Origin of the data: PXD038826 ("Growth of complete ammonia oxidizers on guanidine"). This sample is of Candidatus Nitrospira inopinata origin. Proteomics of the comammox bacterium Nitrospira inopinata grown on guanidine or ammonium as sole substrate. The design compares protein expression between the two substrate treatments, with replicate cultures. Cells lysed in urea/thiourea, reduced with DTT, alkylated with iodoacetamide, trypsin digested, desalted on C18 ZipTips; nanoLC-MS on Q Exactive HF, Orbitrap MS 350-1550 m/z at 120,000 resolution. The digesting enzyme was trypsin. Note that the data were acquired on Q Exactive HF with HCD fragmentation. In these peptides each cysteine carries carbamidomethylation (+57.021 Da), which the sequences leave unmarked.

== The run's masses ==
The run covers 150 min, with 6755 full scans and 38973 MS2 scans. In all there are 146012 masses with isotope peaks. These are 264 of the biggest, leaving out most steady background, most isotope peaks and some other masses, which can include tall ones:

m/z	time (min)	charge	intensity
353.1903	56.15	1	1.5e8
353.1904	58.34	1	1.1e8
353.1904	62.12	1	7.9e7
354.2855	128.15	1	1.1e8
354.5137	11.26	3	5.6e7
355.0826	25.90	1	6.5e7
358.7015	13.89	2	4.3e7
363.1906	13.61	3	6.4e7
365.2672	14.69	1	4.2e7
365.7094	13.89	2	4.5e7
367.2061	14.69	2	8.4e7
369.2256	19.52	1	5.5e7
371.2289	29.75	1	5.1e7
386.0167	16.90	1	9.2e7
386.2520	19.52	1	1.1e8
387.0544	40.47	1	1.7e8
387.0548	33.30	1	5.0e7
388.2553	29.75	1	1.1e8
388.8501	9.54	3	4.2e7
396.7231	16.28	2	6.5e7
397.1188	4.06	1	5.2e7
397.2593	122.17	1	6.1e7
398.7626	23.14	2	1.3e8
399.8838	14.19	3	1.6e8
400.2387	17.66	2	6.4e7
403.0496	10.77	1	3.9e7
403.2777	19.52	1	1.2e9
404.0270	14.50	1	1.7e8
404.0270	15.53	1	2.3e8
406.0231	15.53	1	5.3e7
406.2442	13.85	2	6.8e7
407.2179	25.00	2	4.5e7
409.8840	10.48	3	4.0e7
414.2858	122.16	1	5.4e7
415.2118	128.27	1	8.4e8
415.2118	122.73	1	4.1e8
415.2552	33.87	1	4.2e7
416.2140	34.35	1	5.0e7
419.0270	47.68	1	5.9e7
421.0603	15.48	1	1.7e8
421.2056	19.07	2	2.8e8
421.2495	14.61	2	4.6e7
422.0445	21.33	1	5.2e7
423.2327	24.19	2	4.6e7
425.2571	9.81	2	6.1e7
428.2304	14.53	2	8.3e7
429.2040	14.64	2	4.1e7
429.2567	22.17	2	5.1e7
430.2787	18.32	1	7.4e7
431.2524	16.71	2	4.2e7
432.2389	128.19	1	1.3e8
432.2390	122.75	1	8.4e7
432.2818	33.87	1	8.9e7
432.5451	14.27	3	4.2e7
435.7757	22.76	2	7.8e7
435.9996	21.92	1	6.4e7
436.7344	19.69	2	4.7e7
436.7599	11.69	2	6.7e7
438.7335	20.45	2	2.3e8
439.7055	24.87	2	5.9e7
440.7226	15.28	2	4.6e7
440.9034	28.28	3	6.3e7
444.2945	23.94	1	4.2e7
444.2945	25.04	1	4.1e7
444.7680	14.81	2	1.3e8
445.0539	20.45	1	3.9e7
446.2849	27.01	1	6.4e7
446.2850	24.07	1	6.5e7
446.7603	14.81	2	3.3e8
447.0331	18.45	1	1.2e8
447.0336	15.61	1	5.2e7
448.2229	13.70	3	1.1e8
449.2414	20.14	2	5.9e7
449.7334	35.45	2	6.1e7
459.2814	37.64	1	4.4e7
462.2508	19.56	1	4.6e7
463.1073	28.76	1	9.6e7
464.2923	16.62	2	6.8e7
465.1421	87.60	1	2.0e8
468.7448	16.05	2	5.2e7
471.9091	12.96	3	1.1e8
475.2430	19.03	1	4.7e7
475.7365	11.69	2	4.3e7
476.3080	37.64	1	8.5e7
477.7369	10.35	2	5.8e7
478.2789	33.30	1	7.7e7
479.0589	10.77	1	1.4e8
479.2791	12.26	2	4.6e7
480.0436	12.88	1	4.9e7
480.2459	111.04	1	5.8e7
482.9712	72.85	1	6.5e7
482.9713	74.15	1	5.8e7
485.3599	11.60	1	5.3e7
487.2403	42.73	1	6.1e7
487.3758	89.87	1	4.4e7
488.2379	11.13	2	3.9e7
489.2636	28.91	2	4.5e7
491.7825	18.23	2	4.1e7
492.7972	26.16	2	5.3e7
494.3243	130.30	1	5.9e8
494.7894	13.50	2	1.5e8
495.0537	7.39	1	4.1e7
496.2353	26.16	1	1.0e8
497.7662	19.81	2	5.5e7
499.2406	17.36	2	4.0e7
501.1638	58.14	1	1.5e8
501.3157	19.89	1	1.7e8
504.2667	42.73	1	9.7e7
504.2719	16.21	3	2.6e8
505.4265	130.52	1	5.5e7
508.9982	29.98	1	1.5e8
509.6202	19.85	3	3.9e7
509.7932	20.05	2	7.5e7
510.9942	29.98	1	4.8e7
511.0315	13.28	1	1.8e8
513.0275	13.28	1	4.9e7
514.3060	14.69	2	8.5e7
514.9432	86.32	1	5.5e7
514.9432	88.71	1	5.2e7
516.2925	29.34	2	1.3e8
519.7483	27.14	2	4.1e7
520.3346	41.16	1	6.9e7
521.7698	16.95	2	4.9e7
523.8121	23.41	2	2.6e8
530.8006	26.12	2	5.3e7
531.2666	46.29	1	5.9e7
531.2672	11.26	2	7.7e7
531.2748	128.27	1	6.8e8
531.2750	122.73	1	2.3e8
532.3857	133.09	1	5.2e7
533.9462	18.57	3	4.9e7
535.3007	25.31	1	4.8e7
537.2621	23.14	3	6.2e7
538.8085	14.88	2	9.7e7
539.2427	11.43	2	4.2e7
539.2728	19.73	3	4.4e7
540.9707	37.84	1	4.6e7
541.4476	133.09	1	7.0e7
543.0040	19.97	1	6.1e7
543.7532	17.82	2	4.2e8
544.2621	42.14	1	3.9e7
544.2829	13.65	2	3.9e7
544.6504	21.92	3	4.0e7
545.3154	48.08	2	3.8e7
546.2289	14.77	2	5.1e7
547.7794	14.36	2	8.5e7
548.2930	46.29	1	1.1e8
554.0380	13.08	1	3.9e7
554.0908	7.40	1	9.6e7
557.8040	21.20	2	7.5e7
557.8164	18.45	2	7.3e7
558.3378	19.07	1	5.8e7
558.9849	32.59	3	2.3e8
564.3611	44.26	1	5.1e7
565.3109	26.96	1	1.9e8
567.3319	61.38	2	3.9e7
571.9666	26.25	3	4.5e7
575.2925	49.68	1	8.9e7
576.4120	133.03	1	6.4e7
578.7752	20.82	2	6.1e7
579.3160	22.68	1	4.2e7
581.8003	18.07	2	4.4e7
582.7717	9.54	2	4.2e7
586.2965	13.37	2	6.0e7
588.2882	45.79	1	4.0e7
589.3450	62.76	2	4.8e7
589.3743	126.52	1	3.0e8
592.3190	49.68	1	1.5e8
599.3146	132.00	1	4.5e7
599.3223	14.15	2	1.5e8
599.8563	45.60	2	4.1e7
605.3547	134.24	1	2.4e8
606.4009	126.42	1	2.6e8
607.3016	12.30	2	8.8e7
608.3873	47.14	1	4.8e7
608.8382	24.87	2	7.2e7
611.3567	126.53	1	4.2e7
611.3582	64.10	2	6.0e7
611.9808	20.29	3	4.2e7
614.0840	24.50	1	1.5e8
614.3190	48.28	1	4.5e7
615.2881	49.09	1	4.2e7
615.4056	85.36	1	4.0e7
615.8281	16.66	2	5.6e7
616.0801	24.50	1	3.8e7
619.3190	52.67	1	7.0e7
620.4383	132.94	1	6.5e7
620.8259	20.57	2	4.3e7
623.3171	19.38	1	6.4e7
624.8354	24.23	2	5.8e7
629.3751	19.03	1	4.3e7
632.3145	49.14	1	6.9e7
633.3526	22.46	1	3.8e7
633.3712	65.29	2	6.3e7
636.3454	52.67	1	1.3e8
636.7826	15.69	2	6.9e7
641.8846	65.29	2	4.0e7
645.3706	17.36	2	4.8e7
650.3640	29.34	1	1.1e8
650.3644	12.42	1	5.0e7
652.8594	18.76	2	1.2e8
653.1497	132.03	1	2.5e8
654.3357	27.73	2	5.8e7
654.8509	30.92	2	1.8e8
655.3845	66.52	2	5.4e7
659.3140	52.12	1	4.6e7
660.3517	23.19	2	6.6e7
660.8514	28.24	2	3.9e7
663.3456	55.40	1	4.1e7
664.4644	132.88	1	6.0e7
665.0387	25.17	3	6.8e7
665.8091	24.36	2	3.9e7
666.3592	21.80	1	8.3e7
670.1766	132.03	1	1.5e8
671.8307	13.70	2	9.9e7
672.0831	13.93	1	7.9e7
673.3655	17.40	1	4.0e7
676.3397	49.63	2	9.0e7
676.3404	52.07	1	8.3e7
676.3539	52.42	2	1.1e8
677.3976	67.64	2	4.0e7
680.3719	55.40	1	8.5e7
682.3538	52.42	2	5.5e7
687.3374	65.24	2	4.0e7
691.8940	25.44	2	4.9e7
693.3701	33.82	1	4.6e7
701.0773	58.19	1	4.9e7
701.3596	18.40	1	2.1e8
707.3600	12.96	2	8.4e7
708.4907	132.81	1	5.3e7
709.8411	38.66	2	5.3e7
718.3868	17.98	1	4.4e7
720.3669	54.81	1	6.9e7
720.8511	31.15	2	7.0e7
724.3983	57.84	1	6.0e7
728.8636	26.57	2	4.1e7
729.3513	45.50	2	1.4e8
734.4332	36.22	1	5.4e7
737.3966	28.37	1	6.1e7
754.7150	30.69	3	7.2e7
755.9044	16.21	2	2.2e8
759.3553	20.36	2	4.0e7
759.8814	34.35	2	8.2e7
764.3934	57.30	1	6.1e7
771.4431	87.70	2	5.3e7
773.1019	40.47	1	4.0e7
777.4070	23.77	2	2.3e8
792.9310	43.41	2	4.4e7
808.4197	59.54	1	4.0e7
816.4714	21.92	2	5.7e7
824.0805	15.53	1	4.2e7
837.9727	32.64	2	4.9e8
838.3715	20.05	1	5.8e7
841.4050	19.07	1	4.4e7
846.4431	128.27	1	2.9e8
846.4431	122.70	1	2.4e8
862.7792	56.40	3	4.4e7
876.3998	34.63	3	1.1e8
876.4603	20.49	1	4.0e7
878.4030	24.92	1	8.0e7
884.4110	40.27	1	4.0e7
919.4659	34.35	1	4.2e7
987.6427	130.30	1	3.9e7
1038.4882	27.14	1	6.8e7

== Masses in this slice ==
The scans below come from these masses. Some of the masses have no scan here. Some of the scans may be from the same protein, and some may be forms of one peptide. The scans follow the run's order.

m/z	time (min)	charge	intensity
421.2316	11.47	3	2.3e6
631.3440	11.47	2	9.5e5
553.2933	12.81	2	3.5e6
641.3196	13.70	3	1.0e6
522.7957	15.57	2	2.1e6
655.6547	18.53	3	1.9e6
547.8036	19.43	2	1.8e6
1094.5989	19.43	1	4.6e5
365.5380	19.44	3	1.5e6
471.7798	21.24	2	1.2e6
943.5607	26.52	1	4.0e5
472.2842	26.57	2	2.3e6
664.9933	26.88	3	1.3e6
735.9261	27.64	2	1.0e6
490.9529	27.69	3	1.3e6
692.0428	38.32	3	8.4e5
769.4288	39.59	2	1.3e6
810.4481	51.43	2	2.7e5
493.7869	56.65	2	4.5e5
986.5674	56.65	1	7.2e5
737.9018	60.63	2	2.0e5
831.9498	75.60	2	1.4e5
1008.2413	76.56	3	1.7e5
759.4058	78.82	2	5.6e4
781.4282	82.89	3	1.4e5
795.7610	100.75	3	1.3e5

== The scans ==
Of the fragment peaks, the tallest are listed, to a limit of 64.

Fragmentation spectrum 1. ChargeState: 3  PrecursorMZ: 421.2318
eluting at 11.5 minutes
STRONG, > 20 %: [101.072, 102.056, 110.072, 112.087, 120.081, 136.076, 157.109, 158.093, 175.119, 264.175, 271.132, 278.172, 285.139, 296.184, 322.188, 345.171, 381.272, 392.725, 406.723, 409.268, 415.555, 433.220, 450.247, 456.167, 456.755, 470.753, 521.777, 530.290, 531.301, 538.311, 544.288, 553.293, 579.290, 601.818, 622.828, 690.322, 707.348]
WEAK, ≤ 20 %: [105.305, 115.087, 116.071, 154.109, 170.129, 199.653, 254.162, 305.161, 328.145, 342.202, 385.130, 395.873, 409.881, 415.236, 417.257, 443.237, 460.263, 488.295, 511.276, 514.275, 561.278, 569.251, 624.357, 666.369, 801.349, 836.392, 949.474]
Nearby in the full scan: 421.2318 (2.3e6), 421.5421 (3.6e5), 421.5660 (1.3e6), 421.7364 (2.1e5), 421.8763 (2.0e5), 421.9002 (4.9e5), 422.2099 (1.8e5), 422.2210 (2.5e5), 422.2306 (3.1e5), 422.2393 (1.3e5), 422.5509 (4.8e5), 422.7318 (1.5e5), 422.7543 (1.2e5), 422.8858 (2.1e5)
Matched peaks: y1 (175.119), y2 (322.188), y3 (450.247), y4 (579.290), y5 (707.348), y6 (836.392), y7 (949.474), y8++ (553.293), b2++ (157.109), b4++ (278.172), b5++ (342.202), b6++ (406.723), b7++ (470.753), b8++ (544.288), y1-NH3 (158.093), y2-NH3 (305.161), y3-NH3 (433.220), y4-H2O (561.278), y5-NH3 (690.322), y5-H2O++ (345.171), b2-NH3 (296.184), b3-NH3 (409.268), b4-NH3 (538.311), b5-NH3 (666.369), parent-NH3+++ (415.555), Q immonium (101.072), E immonium (102.056), R-NH3 immonium (112.087), F immonium (120.081)
Plausible peptides:
  RRLEQEQFR - confident, 99%
Source protein: Putative Outer membrane efflux protein (NITINOP_0562, A0A0S4KV70, Candidatus Nitrospira)

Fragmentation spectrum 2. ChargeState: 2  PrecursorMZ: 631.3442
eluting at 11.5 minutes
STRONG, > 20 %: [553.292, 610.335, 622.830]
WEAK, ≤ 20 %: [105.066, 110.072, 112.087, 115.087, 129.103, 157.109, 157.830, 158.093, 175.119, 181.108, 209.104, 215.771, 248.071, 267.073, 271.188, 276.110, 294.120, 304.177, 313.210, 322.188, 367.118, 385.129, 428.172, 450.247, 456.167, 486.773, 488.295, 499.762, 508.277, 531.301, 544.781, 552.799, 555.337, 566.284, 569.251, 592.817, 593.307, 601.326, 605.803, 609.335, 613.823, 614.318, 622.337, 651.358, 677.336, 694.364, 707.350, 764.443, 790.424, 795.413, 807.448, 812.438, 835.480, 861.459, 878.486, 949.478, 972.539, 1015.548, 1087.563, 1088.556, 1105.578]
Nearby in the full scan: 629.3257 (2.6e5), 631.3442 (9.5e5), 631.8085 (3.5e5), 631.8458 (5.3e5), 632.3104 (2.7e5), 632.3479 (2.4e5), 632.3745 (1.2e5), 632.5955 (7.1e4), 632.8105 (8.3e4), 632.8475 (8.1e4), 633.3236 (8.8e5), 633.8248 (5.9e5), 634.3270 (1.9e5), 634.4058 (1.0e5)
Same neutral mass as scan 1, at another charge and at about the same time. The peaks in common include scan 1's y1, y2, y3, y5, y7 and y8++.
Matched peaks: y1 (175.119), y2 (322.188), y3 (450.247), y5 (707.350), y7 (949.478), y8 (1105.578), y8++ (553.292), b2 (313.210), b4 (555.337), b6 (812.438), b8 (1087.563), y1-H2O (157.109), y1-NH3 (158.093), y2-H2O (304.177), y8-NH3 (1088.556), y8-NH3++ (544.781), b6-NH3 (795.413), parent-H2O++ (622.337), parent-NH3++ (622.830), R-NH3 immonium (112.087)
Plausible peptides:
  RRLEQEQFR - confident, 99%
Source protein: Putative Outer membrane efflux protein (NITINOP_0562, A0A0S4KV70, Candidatus Nitrospira)

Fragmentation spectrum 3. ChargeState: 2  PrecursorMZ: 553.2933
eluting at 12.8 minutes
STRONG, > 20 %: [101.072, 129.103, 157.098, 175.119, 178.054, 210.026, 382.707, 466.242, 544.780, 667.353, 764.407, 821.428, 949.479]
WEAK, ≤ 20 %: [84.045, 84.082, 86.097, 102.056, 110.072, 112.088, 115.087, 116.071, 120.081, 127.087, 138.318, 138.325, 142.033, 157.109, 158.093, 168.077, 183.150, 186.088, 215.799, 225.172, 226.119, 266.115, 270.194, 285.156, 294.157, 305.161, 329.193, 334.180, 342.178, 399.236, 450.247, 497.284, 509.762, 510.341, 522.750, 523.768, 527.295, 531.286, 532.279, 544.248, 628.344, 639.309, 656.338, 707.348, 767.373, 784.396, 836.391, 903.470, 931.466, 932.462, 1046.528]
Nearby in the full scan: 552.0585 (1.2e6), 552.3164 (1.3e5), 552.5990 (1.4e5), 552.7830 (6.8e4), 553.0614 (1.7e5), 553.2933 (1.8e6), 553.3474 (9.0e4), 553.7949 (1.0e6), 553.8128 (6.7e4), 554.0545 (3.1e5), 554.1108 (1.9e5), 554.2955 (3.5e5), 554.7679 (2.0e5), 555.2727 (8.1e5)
Relative to scan 1, the neutral mass is about 156.10 Da lighter. Shared peaks include that scan's y1, y3, y5, y6 and y7.
Matched peaks: y1 (175.119), y3 (450.247), y5 (707.348), y6 (836.391), y7 (949.479), b2 (270.194), b3 (399.236), b4 (527.295), b5 (656.338), b6 (784.396), b7 (931.466), y1-H2O (157.109), y1-NH3 (158.093), y2-NH3 (305.161), b5-NH3 (639.309), b6-NH3 (767.373), a5 (628.344), a7 (903.470), parent-NH3++ (544.780), E-H2O immonium (84.045), L/I immonium (86.097), Q immonium (101.072), E immonium (102.056), R-NH3 immonium (112.088), F immonium (120.081)
Plausible peptides:
  RLEQEQFR - confident, 99%
Source protein: Putative Outer membrane efflux protein (NITINOP_0562, A0A0S4KV70, Candidatus Nitrospira)

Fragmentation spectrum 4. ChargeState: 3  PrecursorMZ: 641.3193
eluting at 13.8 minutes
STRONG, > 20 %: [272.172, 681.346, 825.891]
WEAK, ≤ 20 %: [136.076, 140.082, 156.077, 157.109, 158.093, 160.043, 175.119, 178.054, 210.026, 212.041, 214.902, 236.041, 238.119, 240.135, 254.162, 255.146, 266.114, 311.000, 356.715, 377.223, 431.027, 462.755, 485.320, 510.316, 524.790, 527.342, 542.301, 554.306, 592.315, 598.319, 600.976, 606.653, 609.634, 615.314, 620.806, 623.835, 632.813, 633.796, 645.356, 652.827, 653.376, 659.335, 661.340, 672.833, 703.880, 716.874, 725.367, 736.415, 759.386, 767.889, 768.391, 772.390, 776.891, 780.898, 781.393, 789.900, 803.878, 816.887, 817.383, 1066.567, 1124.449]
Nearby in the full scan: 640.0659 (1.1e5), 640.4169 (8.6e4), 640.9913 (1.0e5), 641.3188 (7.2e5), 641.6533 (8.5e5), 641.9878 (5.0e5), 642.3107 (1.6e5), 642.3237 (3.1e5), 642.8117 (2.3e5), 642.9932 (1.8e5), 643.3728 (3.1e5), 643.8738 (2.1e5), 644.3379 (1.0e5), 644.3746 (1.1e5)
Matched peaks: y1 (175.119), y2 (272.172), b4 (527.342), b6++ (377.223), b10++ (542.301), b11++ (623.835), b12++ (681.346), b15++ (825.891), y1-H2O (157.109), y1-NH3 (158.093), y2-H2O (254.162), y2-NH3 (255.146), b4-NH3 (510.316), b6-NH3 (736.415), b10-NH3 (1066.567), b11-NH3++ (615.314), b12-NH3++ (672.833), b15-H2O++ (816.887), b15-NH3++ (817.383), Y immonium (136.076)
Plausible peptides:
  RITRPETGTAYDSSDPR - confident, 99%
Source protein: PKD/Chitinase domain-containing protein (NITINOP_1976, A0A0S4KX01, Candidatus Nitrospira)

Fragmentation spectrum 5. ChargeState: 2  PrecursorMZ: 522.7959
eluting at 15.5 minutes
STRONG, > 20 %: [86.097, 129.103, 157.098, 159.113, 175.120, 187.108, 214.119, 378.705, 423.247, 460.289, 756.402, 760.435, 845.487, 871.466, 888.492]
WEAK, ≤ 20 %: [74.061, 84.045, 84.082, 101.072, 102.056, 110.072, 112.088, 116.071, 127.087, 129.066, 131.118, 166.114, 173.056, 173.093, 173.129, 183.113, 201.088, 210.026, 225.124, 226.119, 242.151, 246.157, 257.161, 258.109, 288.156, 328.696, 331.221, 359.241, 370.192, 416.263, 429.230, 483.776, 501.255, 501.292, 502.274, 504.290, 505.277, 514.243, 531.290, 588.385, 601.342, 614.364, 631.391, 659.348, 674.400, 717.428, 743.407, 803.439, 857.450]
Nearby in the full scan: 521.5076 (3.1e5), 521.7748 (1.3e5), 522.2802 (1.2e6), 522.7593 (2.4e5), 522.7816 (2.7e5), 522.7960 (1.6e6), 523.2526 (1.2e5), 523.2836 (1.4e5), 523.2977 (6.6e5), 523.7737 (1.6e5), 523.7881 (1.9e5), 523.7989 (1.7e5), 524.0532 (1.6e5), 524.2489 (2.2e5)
Matched peaks: y1 (175.120), y2 (246.157), y3 (359.241), y4 (460.289), y5 (631.391), y6 (760.435), y8 (888.492), b2 (157.098), b3 (214.119), y5-NH3 (614.364), y6-NH3 (743.407), y8-NH3 (871.466), a2 (129.103), internal GA-CO (101.072), internal GA (129.066), internal AE-CO (173.093), internal AE (201.088), internal GAE (258.109), T immonium (74.061), E-H2O immonium (84.045), L/I immonium (86.097), E immonium (102.056), R-NH3 immonium (112.088)
Plausible peptides:
  GVGAEK(carb)TIAR - fairly confident, 90%
Source protein: Putative Outer membrane efflux protein (NITINOP_0562, A0A0S4KV70, Candidatus Nitrospira)

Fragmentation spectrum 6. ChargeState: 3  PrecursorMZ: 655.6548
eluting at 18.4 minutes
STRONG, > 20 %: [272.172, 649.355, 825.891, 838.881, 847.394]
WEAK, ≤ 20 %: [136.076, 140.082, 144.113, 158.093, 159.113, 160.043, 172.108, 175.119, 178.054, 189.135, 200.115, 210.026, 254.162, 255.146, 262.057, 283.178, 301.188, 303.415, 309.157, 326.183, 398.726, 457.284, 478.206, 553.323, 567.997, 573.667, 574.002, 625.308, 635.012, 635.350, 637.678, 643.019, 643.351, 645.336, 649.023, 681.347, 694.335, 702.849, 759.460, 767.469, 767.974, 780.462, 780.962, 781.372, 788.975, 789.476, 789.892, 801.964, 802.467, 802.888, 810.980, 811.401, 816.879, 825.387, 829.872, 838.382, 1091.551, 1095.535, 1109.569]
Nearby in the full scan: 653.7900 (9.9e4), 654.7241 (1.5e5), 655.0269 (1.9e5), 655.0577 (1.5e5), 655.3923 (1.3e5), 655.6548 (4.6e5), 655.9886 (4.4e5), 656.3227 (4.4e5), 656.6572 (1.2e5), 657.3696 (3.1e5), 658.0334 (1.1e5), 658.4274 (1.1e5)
Matched peaks: y1 (175.119), y2 (272.172), b1 (200.115), b6++ (398.726), b11++ (645.336), b12++ (702.849), b15++ (847.394), y1-NH3 (158.093), y2-H2O (254.162), y2-NH3 (255.146), b4-NH3 (553.323), b10-NH3 (1109.569), b12-NH3++ (694.335), b14-NH3++ (781.372), b15-H2O++ (838.382), b15-NH3++ (838.881), Y immonium (136.076)
Plausible peptides:
  (carb)-RITRPETGTAYDSSDPR - doubtful, 35%
Source protein: PKD/Chitinase domain-containing protein (NITINOP_1976, A0A0S4KX01, Candidatus Nitrospira), if the peptide is right

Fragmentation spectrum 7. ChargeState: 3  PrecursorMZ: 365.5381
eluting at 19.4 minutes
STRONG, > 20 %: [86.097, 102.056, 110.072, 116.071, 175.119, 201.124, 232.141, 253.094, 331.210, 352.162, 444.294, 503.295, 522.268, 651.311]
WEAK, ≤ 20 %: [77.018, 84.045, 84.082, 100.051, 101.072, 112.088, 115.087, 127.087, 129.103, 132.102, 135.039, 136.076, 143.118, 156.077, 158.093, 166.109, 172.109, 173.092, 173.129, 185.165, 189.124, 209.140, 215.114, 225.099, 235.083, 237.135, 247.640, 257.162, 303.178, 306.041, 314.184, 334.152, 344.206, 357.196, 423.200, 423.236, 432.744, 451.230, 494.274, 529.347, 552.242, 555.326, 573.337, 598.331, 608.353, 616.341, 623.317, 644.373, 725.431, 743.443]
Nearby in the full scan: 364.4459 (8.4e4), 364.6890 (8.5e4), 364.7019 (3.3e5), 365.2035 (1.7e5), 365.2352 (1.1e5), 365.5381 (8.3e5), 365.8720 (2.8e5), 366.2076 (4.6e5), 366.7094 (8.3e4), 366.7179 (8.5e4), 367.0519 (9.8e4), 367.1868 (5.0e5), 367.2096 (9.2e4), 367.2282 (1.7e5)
Matched peaks: y1 (175.119), y2 (232.141), y3 (331.210), y3++ (166.109), y4 (444.294), y5 (573.337), y6 (644.373), y7 (743.443), b3 (352.162), b4 (451.230), b5 (522.268), b6 (651.311), y1-NH3 (158.093), y2-NH3 (215.114), y3-NH3 (314.184), y5-H2O (555.326), y7-H2O (725.431), b3-H2O (334.152), a4 (423.236), a5 (494.274), a6 (623.317), internal HV-CO (209.140), internal DH-CO (225.099), internal HV (237.135), internal DH (253.094), internal DHVA (423.200), E-H2O immonium (84.045), L/I immonium (86.097), E immonium (102.056), H immonium (110.072), R-NH3 immonium (112.088)
Plausible peptides:
  VDHVAELVGR - confident, 99%
Source protein: Putative Enoyl-CoA hydratase (NITINOP_0940, A0A0S4KUA8, Candidatus Nitrospira)

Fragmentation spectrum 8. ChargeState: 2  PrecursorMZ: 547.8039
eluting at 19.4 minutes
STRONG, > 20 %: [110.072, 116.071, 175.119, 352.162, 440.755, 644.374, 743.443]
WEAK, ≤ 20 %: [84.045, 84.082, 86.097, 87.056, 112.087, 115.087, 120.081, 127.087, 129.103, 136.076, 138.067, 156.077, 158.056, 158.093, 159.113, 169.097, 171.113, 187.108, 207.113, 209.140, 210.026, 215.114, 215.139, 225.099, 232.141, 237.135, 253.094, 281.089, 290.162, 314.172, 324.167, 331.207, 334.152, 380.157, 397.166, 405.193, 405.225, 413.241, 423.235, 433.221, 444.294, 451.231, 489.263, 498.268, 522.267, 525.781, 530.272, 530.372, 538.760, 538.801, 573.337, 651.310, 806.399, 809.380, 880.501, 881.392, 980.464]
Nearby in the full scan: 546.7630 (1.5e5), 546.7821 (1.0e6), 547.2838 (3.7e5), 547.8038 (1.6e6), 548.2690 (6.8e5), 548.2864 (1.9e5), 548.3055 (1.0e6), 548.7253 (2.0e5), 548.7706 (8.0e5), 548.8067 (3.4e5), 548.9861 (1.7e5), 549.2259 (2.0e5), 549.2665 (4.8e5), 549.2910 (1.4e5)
The same neutral mass as scan 7, at another charge and at about the same time. Shared peaks include scan 7's b6, y1, y2, y3, y4, y5, y6 and y7.
Matched peaks: y1 (175.119), y2 (232.141), y3 (331.207), y4 (444.294), y5 (573.337), y6 (644.374), y7 (743.443), y8 (880.501), y8++ (440.755), y9++ (498.268), b3 (352.162), b4 (451.231), b5 (522.267), b6 (651.310), y1-NH3 (158.093), y2-NH3 (215.114), y9-H2O++ (489.263), b3-H2O (334.152), b4-H2O (433.221), a2 (187.108), a3 (324.167), a4 (423.235), parent-H2O++ (538.801), internal VA (171.113), internal HV-CO (209.140), internal DH-CO (225.099), internal HV (237.135), internal DH (253.094), internal AEL (314.172), internal VAEL (413.241), E-H2O immonium (84.045), L/I immonium (86.097), H immonium (110.072), R-NH3 immonium (112.087)
Plausible peptides:
  VDHVAELVGR - confident, 99%
Source protein: Putative Enoyl-CoA hydratase (NITINOP_0940, A0A0S4KUA8, Candidatus Nitrospira)

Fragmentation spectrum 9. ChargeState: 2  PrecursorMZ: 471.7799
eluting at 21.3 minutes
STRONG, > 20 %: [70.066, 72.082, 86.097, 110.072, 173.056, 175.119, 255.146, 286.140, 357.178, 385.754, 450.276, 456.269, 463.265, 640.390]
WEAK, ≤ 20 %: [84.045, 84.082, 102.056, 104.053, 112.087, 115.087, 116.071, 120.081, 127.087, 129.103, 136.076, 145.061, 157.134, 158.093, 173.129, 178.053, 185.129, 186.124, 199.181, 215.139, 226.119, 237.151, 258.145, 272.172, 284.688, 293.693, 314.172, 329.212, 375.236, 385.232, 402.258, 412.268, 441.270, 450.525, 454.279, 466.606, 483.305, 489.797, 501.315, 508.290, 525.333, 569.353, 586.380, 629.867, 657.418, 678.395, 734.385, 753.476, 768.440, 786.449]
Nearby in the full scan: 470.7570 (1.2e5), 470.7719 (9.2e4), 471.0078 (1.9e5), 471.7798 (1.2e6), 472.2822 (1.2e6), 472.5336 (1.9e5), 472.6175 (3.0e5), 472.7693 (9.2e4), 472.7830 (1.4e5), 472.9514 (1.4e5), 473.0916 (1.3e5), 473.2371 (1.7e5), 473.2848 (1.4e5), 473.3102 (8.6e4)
Matched peaks: y1 (175.119), y3 (402.258), y4++ (237.151), y5 (586.380), y5++ (293.693), y6 (657.418), y6++ (329.212), y7++ (385.754), b1 (173.056), b2 (286.140), b3 (357.178), b7 (768.440), y1-NH3 (158.093), y3-NH3 (385.232), y4-NH3 (456.269), y5-NH3 (569.353), y6-NH3 (640.390), y7-NH3 (753.476), a1 (145.061), a2 (258.145), parent-NH3++ (463.265), internal IA-CO (157.134), internal IA (185.129), internal IAAR (412.268), E-H2O immonium (84.045), L/I immonium (86.097), E immonium (102.056), R-NH3 immonium (112.087)
Plausible peptides:
  (carb)-EIAIAARR - fairly confident, 90%
Source protein: Putative Outer membrane efflux protein (NITINOP_0562, A0A0S4KV70, Candidatus Nitrospira)

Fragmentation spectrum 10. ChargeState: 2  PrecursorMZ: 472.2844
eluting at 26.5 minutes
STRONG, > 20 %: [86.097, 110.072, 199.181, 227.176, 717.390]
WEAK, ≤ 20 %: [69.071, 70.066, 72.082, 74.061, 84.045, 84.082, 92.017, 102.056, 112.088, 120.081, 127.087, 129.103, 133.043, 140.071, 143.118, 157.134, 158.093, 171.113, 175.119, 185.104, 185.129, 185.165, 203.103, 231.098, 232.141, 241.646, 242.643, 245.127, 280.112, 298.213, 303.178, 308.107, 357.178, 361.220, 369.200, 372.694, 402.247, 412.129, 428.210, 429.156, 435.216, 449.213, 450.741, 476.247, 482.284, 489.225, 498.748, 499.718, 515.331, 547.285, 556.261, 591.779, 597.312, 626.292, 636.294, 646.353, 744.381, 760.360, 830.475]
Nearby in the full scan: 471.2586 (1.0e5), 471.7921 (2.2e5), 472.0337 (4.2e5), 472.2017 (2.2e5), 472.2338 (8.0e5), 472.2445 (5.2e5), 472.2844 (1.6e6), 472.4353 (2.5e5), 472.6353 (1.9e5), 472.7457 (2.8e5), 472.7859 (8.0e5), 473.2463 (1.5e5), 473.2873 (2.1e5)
Matched peaks: y1 (175.119), y3 (361.220), y4 (476.247), y5 (547.285), y6 (646.353), y7 (717.390), y8 (830.475), b2 (227.176), b3 (298.213), y1-NH3 (158.093), y2-NH3 (245.127), a2 (199.181), internal AV-CO (143.118), internal LA-CO (157.134), internal AV (171.113), internal LA (185.129), internal AVAD (357.178), V immonium (72.082), L/I immonium (86.097), R-NH3 immonium (112.088)
Plausible peptides:
  LLAVADVSR - confident, 99%
Source protein: PKD/Chitinase domain-containing protein (NITINOP_1976, A0A0S4KX01, Candidatus Nitrospira)

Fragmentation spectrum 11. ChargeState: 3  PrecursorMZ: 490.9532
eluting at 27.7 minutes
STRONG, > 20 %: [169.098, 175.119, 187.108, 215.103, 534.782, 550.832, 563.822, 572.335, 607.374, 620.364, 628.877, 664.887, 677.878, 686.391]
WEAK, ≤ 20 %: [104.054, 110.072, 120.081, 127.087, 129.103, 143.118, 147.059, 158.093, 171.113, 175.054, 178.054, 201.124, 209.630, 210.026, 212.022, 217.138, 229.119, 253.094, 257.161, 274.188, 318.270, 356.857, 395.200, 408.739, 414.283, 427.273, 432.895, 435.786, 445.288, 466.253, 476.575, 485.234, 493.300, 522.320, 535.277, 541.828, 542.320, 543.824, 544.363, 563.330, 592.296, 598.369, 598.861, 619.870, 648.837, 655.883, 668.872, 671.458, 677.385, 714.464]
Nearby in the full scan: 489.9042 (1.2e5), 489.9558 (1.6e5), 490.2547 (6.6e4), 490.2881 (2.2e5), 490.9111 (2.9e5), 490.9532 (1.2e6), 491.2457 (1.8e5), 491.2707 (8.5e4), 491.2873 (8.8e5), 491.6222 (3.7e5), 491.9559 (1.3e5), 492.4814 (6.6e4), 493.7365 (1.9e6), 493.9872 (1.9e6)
Matched peaks: y1 (175.119), y2 (274.188), y3 (445.288), y4 (544.363), y6 (714.464), y7++ (435.786), y8++ (493.300), y9++ (543.824), y10++ (572.335), y11++ (628.877), y12++ (686.391), b2 (215.103), y1-NH3 (158.093), y2-NH3 (257.161), y7-NH3++ (427.273), y10-H2O++ (563.330), y10-NH3++ (563.822), y11-H2O++ (619.870), y11-NH3++ (620.364), y12-H2O++ (677.385), y12-NH3++ (677.878), a2 (187.108), internal LG-CO (143.118), internal LG (171.113), internal DL-CO (201.124), internal DL (229.119)
Plausible peptides:
  VDLGTDRGIVK(carb)VR - fairly confident, 90%
Source protein: PKD/Chitinase domain-containing protein (NITINOP_1976, A0A0S4KX01, Candidatus Nitrospira)

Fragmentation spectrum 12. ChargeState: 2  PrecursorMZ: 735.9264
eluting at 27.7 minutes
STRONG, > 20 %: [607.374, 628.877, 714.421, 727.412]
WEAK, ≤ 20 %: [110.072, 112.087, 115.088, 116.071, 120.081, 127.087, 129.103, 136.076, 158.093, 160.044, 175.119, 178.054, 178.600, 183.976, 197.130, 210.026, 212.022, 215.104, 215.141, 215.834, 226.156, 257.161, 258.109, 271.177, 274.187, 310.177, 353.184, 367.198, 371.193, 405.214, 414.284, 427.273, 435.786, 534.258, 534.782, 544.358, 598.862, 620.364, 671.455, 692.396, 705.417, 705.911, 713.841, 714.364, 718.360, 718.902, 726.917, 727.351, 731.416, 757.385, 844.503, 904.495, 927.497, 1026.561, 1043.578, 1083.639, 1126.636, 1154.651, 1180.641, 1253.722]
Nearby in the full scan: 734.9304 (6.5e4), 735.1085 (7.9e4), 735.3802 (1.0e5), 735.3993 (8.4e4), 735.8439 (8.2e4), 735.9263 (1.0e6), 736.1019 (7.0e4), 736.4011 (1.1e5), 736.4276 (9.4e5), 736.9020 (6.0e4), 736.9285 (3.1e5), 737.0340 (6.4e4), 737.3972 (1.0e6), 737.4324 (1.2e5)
The same neutral mass as scan 11, at another charge and at about the same time. The peaks in common include scan 11's b2, y1, y2, y4, y7++ and y11++.
Matched peaks: y1 (175.119), y2 (274.187), y4 (544.358), y7++ (435.786), y11++ (628.877), b2 (215.104), b7 (757.385), b9 (927.497), b10 (1026.561), y1-NH3 (158.093), y2-NH3 (257.161), y7-NH3++ (427.273), y10-NH3 (1126.636), y11-NH3++ (620.364), b3-H2O (310.177), b4-H2O (367.198), b11-NH3 (1180.641), parent-H2O++ (726.917), parent-NH3++ (727.412), R-NH3 immonium (112.087)
Plausible peptides:
  VDLGTDRGIVK(carb)VR - fairly confident, 90%
Source protein: PKD/Chitinase domain-containing protein (NITINOP_1976, A0A0S4KX01, Candidatus Nitrospira)

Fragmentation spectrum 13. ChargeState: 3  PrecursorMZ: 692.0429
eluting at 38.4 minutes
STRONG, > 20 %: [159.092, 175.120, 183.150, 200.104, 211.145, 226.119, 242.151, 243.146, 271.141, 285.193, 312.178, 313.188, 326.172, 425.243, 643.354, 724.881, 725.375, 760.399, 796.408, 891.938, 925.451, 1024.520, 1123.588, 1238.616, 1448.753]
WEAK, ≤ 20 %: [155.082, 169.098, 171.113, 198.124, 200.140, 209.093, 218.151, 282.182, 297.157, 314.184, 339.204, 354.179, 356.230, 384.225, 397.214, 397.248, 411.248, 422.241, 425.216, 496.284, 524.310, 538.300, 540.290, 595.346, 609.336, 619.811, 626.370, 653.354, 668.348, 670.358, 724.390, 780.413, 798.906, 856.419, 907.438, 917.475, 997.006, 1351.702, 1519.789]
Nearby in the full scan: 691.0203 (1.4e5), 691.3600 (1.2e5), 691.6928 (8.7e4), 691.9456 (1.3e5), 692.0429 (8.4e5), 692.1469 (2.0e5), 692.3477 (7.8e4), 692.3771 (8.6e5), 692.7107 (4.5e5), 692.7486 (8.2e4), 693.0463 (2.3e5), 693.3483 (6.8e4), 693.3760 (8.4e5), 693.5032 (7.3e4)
Matched peaks: y1 (175.120), y2 (312.178), y3 (411.248), y4 (540.290), y5 (668.348), y6 (725.375), y7 (796.408), y8 (925.451), y9 (1024.520), y10 (1123.588), y11 (1238.616), y11++ (619.811), y12 (1351.702), y13 (1448.753), y13++ (724.881), y14 (1519.789), y14++ (760.399), b2 (243.146), b3 (314.184), b7 (626.370), y8-H2O (907.438), b2-NH3 (226.119), b3-NH3 (297.157), b4-NH3 (354.179), b5-NH3 (425.216), b6-NH3 (538.300), b7-NH3 (609.336), internal AP (169.098), internal PI-CO (183.150), internal AGA (200.104), internal PI (211.145), internal GAI (242.151), internal IAP (282.182), internal AGAI (313.188), internal PID (326.172), internal PIDV (425.243), internal PIDVV (524.310), internal PIDVVE (653.354)
Plausible peptides:
  AK(carb)AGAIAPIDVVEAGQEVHR - fairly confident, 85%
  (carb)-AKAGAIAPIDVVEAGQEVHR - doubtful, 5%
Source protein: Putative Outer membrane efflux protein (NITINOP_0562, A0A0S4KV70, Candidatus Nitrospira)

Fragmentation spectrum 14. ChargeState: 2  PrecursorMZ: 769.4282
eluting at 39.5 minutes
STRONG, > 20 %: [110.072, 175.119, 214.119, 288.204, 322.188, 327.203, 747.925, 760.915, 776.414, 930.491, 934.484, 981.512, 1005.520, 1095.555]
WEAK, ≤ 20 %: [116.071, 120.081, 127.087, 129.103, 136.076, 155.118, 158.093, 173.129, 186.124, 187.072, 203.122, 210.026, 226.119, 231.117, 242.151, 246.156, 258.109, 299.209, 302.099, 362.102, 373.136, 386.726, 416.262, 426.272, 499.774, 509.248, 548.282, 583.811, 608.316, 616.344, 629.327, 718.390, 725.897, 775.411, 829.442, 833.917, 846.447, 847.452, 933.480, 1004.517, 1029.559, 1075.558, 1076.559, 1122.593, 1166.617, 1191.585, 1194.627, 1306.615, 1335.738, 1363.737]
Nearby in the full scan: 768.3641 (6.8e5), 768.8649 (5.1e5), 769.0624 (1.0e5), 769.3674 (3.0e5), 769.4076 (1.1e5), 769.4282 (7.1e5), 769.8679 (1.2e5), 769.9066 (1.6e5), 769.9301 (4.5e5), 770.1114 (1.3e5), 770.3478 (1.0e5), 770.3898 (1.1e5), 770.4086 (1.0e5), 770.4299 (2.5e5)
Matched peaks: y1 (175.119), y3 (416.262), y5 (616.344), y6++ (386.726), y8++ (499.774), b2 (214.119), b3 (327.203), b4 (426.272), b10 (1122.593), b12 (1363.737), y1-NH3 (158.093), y8-NH3 (981.512), y9-NH3 (1095.555), y9-NH3++ (548.282), y10-NH3 (1194.627), a2 (186.124), a3 (299.209), a12 (1335.738), parent-NH3++ (760.915)
Plausible peptides:
  (carb)-GLLVNPERAELQR - fairly confident, 85%
Source protein: Putative Outer membrane efflux protein (NITINOP_0562, A0A0S4KV70, Candidatus Nitrospira)

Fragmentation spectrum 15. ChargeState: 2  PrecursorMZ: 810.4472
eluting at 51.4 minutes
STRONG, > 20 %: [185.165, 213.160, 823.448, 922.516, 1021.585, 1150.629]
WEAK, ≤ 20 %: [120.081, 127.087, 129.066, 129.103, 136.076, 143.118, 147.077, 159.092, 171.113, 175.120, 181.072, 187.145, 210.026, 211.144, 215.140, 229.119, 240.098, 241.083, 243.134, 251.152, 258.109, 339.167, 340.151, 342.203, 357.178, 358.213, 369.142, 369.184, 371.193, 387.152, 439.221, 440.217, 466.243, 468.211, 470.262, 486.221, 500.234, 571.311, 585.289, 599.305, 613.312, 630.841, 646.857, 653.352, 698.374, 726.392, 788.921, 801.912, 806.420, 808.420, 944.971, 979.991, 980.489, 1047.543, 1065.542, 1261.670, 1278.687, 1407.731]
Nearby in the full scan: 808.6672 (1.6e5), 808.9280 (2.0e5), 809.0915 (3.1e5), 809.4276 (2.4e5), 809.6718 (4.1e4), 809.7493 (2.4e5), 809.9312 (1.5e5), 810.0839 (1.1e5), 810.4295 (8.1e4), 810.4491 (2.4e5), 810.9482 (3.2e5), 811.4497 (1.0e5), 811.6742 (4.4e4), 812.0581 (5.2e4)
Matched peaks: y1 (175.120), y3 (466.243), y4 (613.312), y5 (726.392), y6 (823.448), y7 (922.516), y8 (1021.585), y9 (1150.629), y10 (1278.687), y11 (1407.731), b2 (213.160), b3 (342.203), b4 (470.262), b5 (599.305), b6 (698.374), y6-NH3 (806.420), y10-NH3 (1261.670), y10-H2O++ (630.841), a2 (185.165), a5 (571.311), internal PL (211.144), internal LE-CO (215.140), internal EV (229.119), internal EQ-H2O (240.098), internal LE (243.134), internal EQ (258.109), internal QEV-H2O (339.167), internal QEV (357.178), internal PLF (358.213), internal EQE-H2O (369.142), internal LEQ (371.193), internal EQE (387.152), internal EQEV (486.221), internal LEQE (500.234), F immonium (120.081), Y immonium (136.076)
Plausible peptides:
  VLEQEVVPLFYQR - confident, 99%
Source protein: glycogen phosphorylase (glgP, A0A0S4KQH6, Candidatus Nitrospira)

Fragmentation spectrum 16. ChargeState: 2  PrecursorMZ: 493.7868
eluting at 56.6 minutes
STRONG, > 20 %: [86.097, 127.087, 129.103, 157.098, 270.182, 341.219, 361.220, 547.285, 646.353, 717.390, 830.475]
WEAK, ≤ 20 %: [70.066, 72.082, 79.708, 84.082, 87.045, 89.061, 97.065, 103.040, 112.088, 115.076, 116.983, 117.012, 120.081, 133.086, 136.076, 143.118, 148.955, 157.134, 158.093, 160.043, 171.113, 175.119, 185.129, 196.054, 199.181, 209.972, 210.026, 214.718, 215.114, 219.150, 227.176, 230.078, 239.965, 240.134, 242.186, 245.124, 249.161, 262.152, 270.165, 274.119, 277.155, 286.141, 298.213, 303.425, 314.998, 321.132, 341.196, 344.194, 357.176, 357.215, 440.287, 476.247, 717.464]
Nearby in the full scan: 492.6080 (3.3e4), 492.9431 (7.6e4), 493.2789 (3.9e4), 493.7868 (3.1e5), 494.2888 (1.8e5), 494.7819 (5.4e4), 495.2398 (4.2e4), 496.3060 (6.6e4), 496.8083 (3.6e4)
Relative to scan 10, this peptide measures about 43.00 Da heavier. Shared peaks include that scan's y1, y3, y4, y5, y6, y7 and y8. Moved by the same mass: that scan's b2 to 270.182, b3 to 341.219.
Matched peaks: y1 (175.119), y2 (262.152), y3 (361.220), y4 (476.247), y5 (547.285), y6 (646.353), y7 (717.390), y8 (830.475), b1 (157.098), b2 (270.182), b3 (341.219), b4 (440.287), y1-NH3 (158.093), y2-NH3 (245.124), y3-NH3 (344.194), a1 (129.103), a2 (242.186), internal AV-CO (143.118), internal LA-CO (157.134), internal AV (171.113), internal LA (185.129), internal VAD (286.141), internal AVAD (357.176), V immonium (72.082), L/I immonium (86.097), R-NH3 immonium (112.088)
Plausible peptides:
  (carb)-LLAVADVSR - fairly confident, 90%
Source protein: PKD/Chitinase domain-containing protein (NITINOP_1976, A0A0S4KX01, Candidatus Nitrospira)

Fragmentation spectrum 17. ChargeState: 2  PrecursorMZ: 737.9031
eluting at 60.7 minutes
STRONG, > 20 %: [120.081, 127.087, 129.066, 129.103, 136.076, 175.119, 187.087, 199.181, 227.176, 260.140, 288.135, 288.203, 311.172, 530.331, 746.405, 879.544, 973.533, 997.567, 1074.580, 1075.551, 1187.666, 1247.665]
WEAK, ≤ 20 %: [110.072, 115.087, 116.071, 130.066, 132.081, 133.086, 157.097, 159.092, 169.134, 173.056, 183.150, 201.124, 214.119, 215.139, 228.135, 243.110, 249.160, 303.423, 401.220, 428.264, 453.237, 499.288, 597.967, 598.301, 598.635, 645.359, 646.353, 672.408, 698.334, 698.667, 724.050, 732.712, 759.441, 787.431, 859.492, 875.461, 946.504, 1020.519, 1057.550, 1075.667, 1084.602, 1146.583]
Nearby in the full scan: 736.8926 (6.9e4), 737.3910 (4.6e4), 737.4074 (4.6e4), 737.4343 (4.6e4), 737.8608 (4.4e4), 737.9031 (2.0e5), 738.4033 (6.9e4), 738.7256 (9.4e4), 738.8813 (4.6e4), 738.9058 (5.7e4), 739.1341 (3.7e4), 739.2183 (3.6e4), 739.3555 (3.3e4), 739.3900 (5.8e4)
Matched peaks: y1 (175.119), y2 (288.203), y4 (530.331), y5 (645.359), y6 (746.405), y7 (859.492), y8 (973.533), y9 (1074.580), y10 (1187.666), b2 (288.135), b3 (401.220), y9-NH3 (1057.550), b5-H2O (598.301), a2 (260.140), internal IT (215.139), internal NL (228.135), W immonium (159.092)
Plausible peptides:
  TWITNLTDLELR - confident, 99%
Source protein: SWIM-type domain-containing protein (NITINOP_0885, A0A0S4KU10, Candidatus Nitrospira)

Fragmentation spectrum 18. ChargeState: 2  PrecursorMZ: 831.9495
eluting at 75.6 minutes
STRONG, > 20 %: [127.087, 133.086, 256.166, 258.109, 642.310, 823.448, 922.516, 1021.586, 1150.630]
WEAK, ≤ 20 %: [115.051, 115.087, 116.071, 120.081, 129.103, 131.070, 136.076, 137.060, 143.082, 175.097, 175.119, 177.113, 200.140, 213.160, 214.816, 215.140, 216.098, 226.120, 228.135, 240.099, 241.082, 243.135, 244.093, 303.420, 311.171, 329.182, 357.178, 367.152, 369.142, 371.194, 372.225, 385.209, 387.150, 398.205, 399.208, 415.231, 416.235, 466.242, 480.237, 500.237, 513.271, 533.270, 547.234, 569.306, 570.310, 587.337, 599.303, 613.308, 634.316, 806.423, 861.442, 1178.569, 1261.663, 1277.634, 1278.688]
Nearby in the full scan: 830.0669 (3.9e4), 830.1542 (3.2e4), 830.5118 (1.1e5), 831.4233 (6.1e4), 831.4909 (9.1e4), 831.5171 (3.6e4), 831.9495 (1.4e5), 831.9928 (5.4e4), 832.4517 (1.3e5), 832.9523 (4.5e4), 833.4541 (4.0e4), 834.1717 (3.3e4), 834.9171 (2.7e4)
Relative to scan 15, the neutral mass is about 43.00 Da heavier. Shared peaks include scan 15's y1, y3, y4, y6, y7, y8, y9 and y10. Shifted by that mass: that scan's b2 to 256.166, b3 to 385.209, b4 to 513.271, b5 to 642.310.
Matched peaks: y1 (175.119), y3 (466.242), y4 (613.308), y6 (823.448), y7 (922.516), y8 (1021.586), y9 (1150.630), y10 (1278.688), b1 (143.082), b2 (256.166), b3 (385.209), b4 (513.271), b5 (642.310), y6-NH3 (806.423), y10-NH3 (1261.663), a1 (115.087), internal LE-CO (215.140), internal EQ-H2O (240.099), internal LE (243.135), internal EQ (258.109), internal QEV (357.178), internal EQE-H2O (369.142), internal LEQ (371.194), internal EQE (387.150), internal LEQE (500.237), F immonium (120.081), Y immonium (136.076)
Plausible peptides:
  (carb)-VLEQEVVPLFYQR - fairly confident, 90%
Source protein: glycogen phosphorylase (glgP, A0A0S4KQH6, Candidatus Nitrospira)

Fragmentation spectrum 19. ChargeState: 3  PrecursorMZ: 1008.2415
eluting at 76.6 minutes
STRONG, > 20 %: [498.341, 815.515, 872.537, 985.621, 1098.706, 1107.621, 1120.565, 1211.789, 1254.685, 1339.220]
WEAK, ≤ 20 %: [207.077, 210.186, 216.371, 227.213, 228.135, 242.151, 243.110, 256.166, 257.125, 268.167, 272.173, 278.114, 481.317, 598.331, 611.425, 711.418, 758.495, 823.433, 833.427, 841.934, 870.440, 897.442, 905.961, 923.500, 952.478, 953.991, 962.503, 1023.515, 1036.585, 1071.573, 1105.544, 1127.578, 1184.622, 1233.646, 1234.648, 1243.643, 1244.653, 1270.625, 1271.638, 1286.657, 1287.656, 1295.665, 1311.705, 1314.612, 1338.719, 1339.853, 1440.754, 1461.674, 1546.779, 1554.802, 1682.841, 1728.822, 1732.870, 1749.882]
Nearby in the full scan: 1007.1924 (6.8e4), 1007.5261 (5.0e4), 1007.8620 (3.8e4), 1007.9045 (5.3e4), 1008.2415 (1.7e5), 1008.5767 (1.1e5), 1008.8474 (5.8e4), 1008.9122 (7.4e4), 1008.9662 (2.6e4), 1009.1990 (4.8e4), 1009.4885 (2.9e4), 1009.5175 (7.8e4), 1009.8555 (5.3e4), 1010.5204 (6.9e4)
Matched peaks: y4 (498.341), y5 (611.425), y6 (758.495), y7 (815.515), y8 (872.537), y9 (985.621), y10 (1098.706), y11 (1211.789), y12 (1339.853), b3 (242.151), b6 (598.331), b7 (711.418), b9 (923.500), b10 (1036.585), b11 (1107.621), b12 (1254.685), b13 (1311.705), b14 (1440.754), b15 (1554.802), b16 (1682.841), b16++ (841.934), b17++ (905.961), b18++ (962.503), y4-NH3 (481.317), b16-NH3++ (833.427), b17-NH3++ (897.442), b18-NH3++ (953.991), internal LGG (228.135), internal NQ (243.110), internal QQ (257.125)
Plausible peptides:
  AIGEARIPDLAFGENQQLILGGFLPLLR via the M+1 peak - confident, 99%
Source protein: Putative Outer membrane efflux protein (NITINOP_0562, A0A0S4KV70, Candidatus Nitrospira)

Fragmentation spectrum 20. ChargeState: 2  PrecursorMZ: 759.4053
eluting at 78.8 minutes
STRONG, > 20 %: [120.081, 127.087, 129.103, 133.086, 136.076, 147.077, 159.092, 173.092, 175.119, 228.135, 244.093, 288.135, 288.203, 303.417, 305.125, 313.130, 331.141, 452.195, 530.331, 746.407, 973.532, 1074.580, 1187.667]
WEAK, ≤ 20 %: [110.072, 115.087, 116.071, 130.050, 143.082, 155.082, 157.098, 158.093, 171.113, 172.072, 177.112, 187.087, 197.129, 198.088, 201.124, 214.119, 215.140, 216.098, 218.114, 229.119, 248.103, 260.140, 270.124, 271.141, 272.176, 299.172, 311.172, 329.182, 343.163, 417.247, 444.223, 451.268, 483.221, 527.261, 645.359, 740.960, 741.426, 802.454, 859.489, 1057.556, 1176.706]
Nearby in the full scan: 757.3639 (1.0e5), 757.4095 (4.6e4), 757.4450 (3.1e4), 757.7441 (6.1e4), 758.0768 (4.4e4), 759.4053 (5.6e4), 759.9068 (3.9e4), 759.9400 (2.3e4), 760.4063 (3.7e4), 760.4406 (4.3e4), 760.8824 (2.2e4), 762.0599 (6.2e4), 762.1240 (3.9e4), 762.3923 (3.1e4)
Against scan 17, the neutral mass is about 43.00 Da heavier. The peaks in common include that scan's y2, y4, y5, y6, y7, y8, y9 and y10. Moved by the same mass: scan 17's b2 to 331.141, b3 to 444.223.
Matched peaks: y1 (175.119), y2 (288.203), y3 (417.247), y4 (530.331), y5 (645.359), y6 (746.407), y7 (859.489), y8 (973.532), y9 (1074.580), y10 (1187.667), b2 (331.141), b3 (444.223), y1-NH3 (158.093), y9-NH3 (1057.556), b2-H2O (313.130), b4-H2O (527.261), internal IT-H2O (197.129), internal TN-H2O (198.088), internal DL-CO (201.124), internal IT (215.140), internal TN (216.098), internal NL (228.135), internal DL (229.119), internal ITN-H2O (311.172), internal ITN (329.182), W immonium (159.092)
Plausible peptides:
  (carb)-TWITNLTDLELR - fairly confident, 90%
Source protein: SWIM-type domain-containing protein (NITINOP_0885, A0A0S4KU10, Candidatus Nitrospira)

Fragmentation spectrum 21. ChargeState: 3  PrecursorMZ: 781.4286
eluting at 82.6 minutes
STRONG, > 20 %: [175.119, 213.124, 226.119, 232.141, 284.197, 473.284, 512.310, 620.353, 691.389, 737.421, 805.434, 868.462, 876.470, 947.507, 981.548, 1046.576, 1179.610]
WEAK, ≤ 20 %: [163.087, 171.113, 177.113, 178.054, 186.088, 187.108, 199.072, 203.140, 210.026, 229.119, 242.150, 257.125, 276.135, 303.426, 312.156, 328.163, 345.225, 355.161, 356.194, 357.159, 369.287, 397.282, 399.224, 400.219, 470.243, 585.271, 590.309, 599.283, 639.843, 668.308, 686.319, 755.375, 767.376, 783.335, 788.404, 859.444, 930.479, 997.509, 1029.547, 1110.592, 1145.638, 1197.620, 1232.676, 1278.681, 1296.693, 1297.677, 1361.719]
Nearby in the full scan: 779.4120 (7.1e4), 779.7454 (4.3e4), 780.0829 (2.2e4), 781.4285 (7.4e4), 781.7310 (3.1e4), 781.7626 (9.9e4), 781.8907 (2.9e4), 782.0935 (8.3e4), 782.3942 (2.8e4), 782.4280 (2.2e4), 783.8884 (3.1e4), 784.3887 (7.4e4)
Matched peaks: y1 (175.119), y2 (232.141), y3 (345.225), y4 (473.284), y5 (620.353), y6 (691.389), y7 (805.434), y8 (876.470), y9 (947.507), y10 (1046.576), y11 (1145.638), y12 (1232.676), y13 (1361.719), b2 (171.113), b3 (284.197), b4 (397.282), b5 (512.310), b7 (737.421), b8 (868.462), b9 (981.548), b10 (1110.592), b11 (1197.620), b12 (1296.693), y7-NH3 (788.404), y8-NH3 (859.444), y9-NH3 (930.479), y10-NH3 (1029.547), b11-H2O (1179.610), b12-H2O (1278.681), a4 (369.287), internal AN (186.088), internal SV (187.108), internal PQ (226.119), internal LD (229.119), internal QI (242.150), internal AAN (257.125), internal FQ (276.135), internal AANA (328.163), internal VAAN (356.194), internal PQM (357.159), internal GLLD (399.224), internal PQMI (470.243), internal PQMIE (599.283), internal PQMIES (686.319)
Plausible peptides:
  LGLLDPQMIESVVAANAFQIGR - confident, 99%
Source protein: SWIM-type domain-containing protein (NITINOP_0885, A0A0S4KU10, Candidatus Nitrospira)

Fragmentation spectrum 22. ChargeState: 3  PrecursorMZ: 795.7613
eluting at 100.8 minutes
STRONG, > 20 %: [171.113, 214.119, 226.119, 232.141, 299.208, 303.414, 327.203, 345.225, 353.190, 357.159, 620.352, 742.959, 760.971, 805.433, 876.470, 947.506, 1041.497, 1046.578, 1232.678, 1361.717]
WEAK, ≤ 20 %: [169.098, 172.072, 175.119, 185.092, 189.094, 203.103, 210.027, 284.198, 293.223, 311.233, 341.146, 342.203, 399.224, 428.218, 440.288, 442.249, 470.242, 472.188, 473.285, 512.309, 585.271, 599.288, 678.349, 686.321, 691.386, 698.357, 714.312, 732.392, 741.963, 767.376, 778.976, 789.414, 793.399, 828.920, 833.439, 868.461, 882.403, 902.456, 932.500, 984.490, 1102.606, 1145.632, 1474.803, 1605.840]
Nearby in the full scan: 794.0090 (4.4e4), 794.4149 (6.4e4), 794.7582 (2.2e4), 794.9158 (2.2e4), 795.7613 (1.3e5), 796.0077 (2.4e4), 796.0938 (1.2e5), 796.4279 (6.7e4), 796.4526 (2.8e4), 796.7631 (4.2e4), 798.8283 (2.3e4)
Compared with scan 21, the neutral mass is about 43.00 Da heavier. Recurring here: scan 21's y5, y6, y7, y8, y9, y10, y12 and y13. Shifted by that mass: scan 21's b3 to 327.203, b4 to 440.288.
Matched peaks: y1 (175.119), y2 (232.141), y3 (345.225), y4 (473.285), y5 (620.352), y6 (691.386), y7 (805.433), y8 (876.470), y9 (947.506), y10 (1046.578), y12 (1232.678), y13 (1361.717), y14 (1474.803), y15 (1605.840), b2 (214.119), b3 (327.203), b4 (440.288), a3 (299.208), internal GL (171.113), internal PQ (226.119), internal GLL (284.198), internal DPQ (341.146), internal LLD (342.203), internal PQM (357.159), internal GLLD (399.224), internal PQMI (470.242), internal DPQM (472.188), internal PQMIE (599.288), internal PQMIES (686.321)
Plausible peptides:
  (carb)-LGLLDPQMIESVVAANAFQIGR - leaning, 80%
Source protein: SWIM-type domain-containing protein (NITINOP_0885, A0A0S4KU10, Candidatus Nitrospira), if the peptide is right

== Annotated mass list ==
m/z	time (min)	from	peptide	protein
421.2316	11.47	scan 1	RRLEQEQFR	Putative Outer membrane efflux protein (A0A0S4KV70)
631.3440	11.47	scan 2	RRLEQEQFR	Putative Outer membrane efflux protein (A0A0S4KV70)
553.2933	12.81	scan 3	RLEQEQFR	Putative Outer membrane efflux protein (A0A0S4KV70)
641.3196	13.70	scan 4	RITRPETGTAYDSSDPR	PKD/Chitinase domain-containing protein (A0A0S4KX01)
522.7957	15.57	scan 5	GVGAEK(carb)TIAR	Putative Outer membrane efflux protein (A0A0S4KV70)
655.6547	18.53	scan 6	(carb)-RITRPETGTAYDSSDPR (only a guess)	PKD/Chitinase domain-containing protein (A0A0S4KX01), if the peptide is right
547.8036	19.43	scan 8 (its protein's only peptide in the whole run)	VDHVAELVGR	Putative Enoyl-CoA hydratase (A0A0S4KUA8) (rests on one peptide)
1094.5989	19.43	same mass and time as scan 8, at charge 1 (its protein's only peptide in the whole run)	VDHVAELVGR	Putative Enoyl-CoA hydratase (A0A0S4KUA8) (rests on one peptide)
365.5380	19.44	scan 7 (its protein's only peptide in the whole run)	VDHVAELVGR	Putative Enoyl-CoA hydratase (A0A0S4KUA8) (rests on one peptide)
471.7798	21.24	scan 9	(carb)-EIAIAARR	Putative Outer membrane efflux protein (A0A0S4KV70)
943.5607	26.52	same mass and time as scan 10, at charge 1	LLAVADVSR	PKD/Chitinase domain-containing protein (A0A0S4KX01)
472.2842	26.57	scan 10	LLAVADVSR	PKD/Chitinase domain-containing protein (A0A0S4KX01)
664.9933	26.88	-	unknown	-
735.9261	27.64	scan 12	VDLGTDRGIVK(carb)VR	PKD/Chitinase domain-containing protein (A0A0S4KX01)
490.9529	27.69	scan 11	VDLGTDRGIVK(carb)VR	PKD/Chitinase domain-containing protein (A0A0S4KX01)
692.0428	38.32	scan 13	AK(carb)AGAIAPIDVVEAGQEVHR (site uncertain)	Putative Outer membrane efflux protein (A0A0S4KV70)
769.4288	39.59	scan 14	(carb)-GLLVNPERAELQR	Putative Outer membrane efflux protein (A0A0S4KV70)
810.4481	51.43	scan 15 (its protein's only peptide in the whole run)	VLEQEVVPLFYQR	glgP (rests on one peptide)
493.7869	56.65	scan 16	(carb)-LLAVADVSR	PKD/Chitinase domain-containing protein (A0A0S4KX01)
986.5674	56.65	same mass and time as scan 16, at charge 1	(carb)-LLAVADVSR	PKD/Chitinase domain-containing protein (A0A0S4KX01)
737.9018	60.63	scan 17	TWITNLTDLELR	SWIM-type domain-containing protein (A0A0S4KU10)
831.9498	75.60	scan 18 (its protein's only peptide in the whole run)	(carb)-VLEQEVVPLFYQR	glgP (rests on one peptide)
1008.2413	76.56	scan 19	AIGEARIPDLAFGENQQLILGGFLPLLR via the M+1 peak	Putative Outer membrane efflux protein (A0A0S4KV70)
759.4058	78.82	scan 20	(carb)-TWITNLTDLELR	SWIM-type domain-containing protein (A0A0S4KU10)
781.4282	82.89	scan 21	LGLLDPQMIESVVAANAFQIGR	SWIM-type domain-containing protein (A0A0S4KU10)
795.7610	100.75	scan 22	(carb)-LGLLDPQMIESVVAANAFQIGR (uncertain)	SWIM-type domain-containing protein (A0A0S4KU10), if the peptide is right

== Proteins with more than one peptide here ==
- Scans 1, 2, 3, 5, 9, 13, 14 and 19: 7 peptides of Putative Outer membrane efflux protein (NITINOP_0562, A0A0S4KV70, Candidatus Nitrospira). These scans cover residues 55-64, 124-164, 222-241 and 244-259 of its 481 residues.
- Scans 4, 10, 11, 12 and 16: 3 peptides of PKD/Chitinase domain-containing protein (NITINOP_1976, A0A0S4KX01, Candidatus Nitrospira). These scans cover residues 57-69, 124-132 and 201-217 of its 353 residues. Scan 6 may belong here too.
- Scans 17, 20 and 21: 2 peptides of SWIM-type domain-containing protein (NITINOP_0885, A0A0S4KU10, Candidatus Nitrospira). These scans cover residues 12-33 and 178-189 of its 301 residues. Scan 22 may belong here too.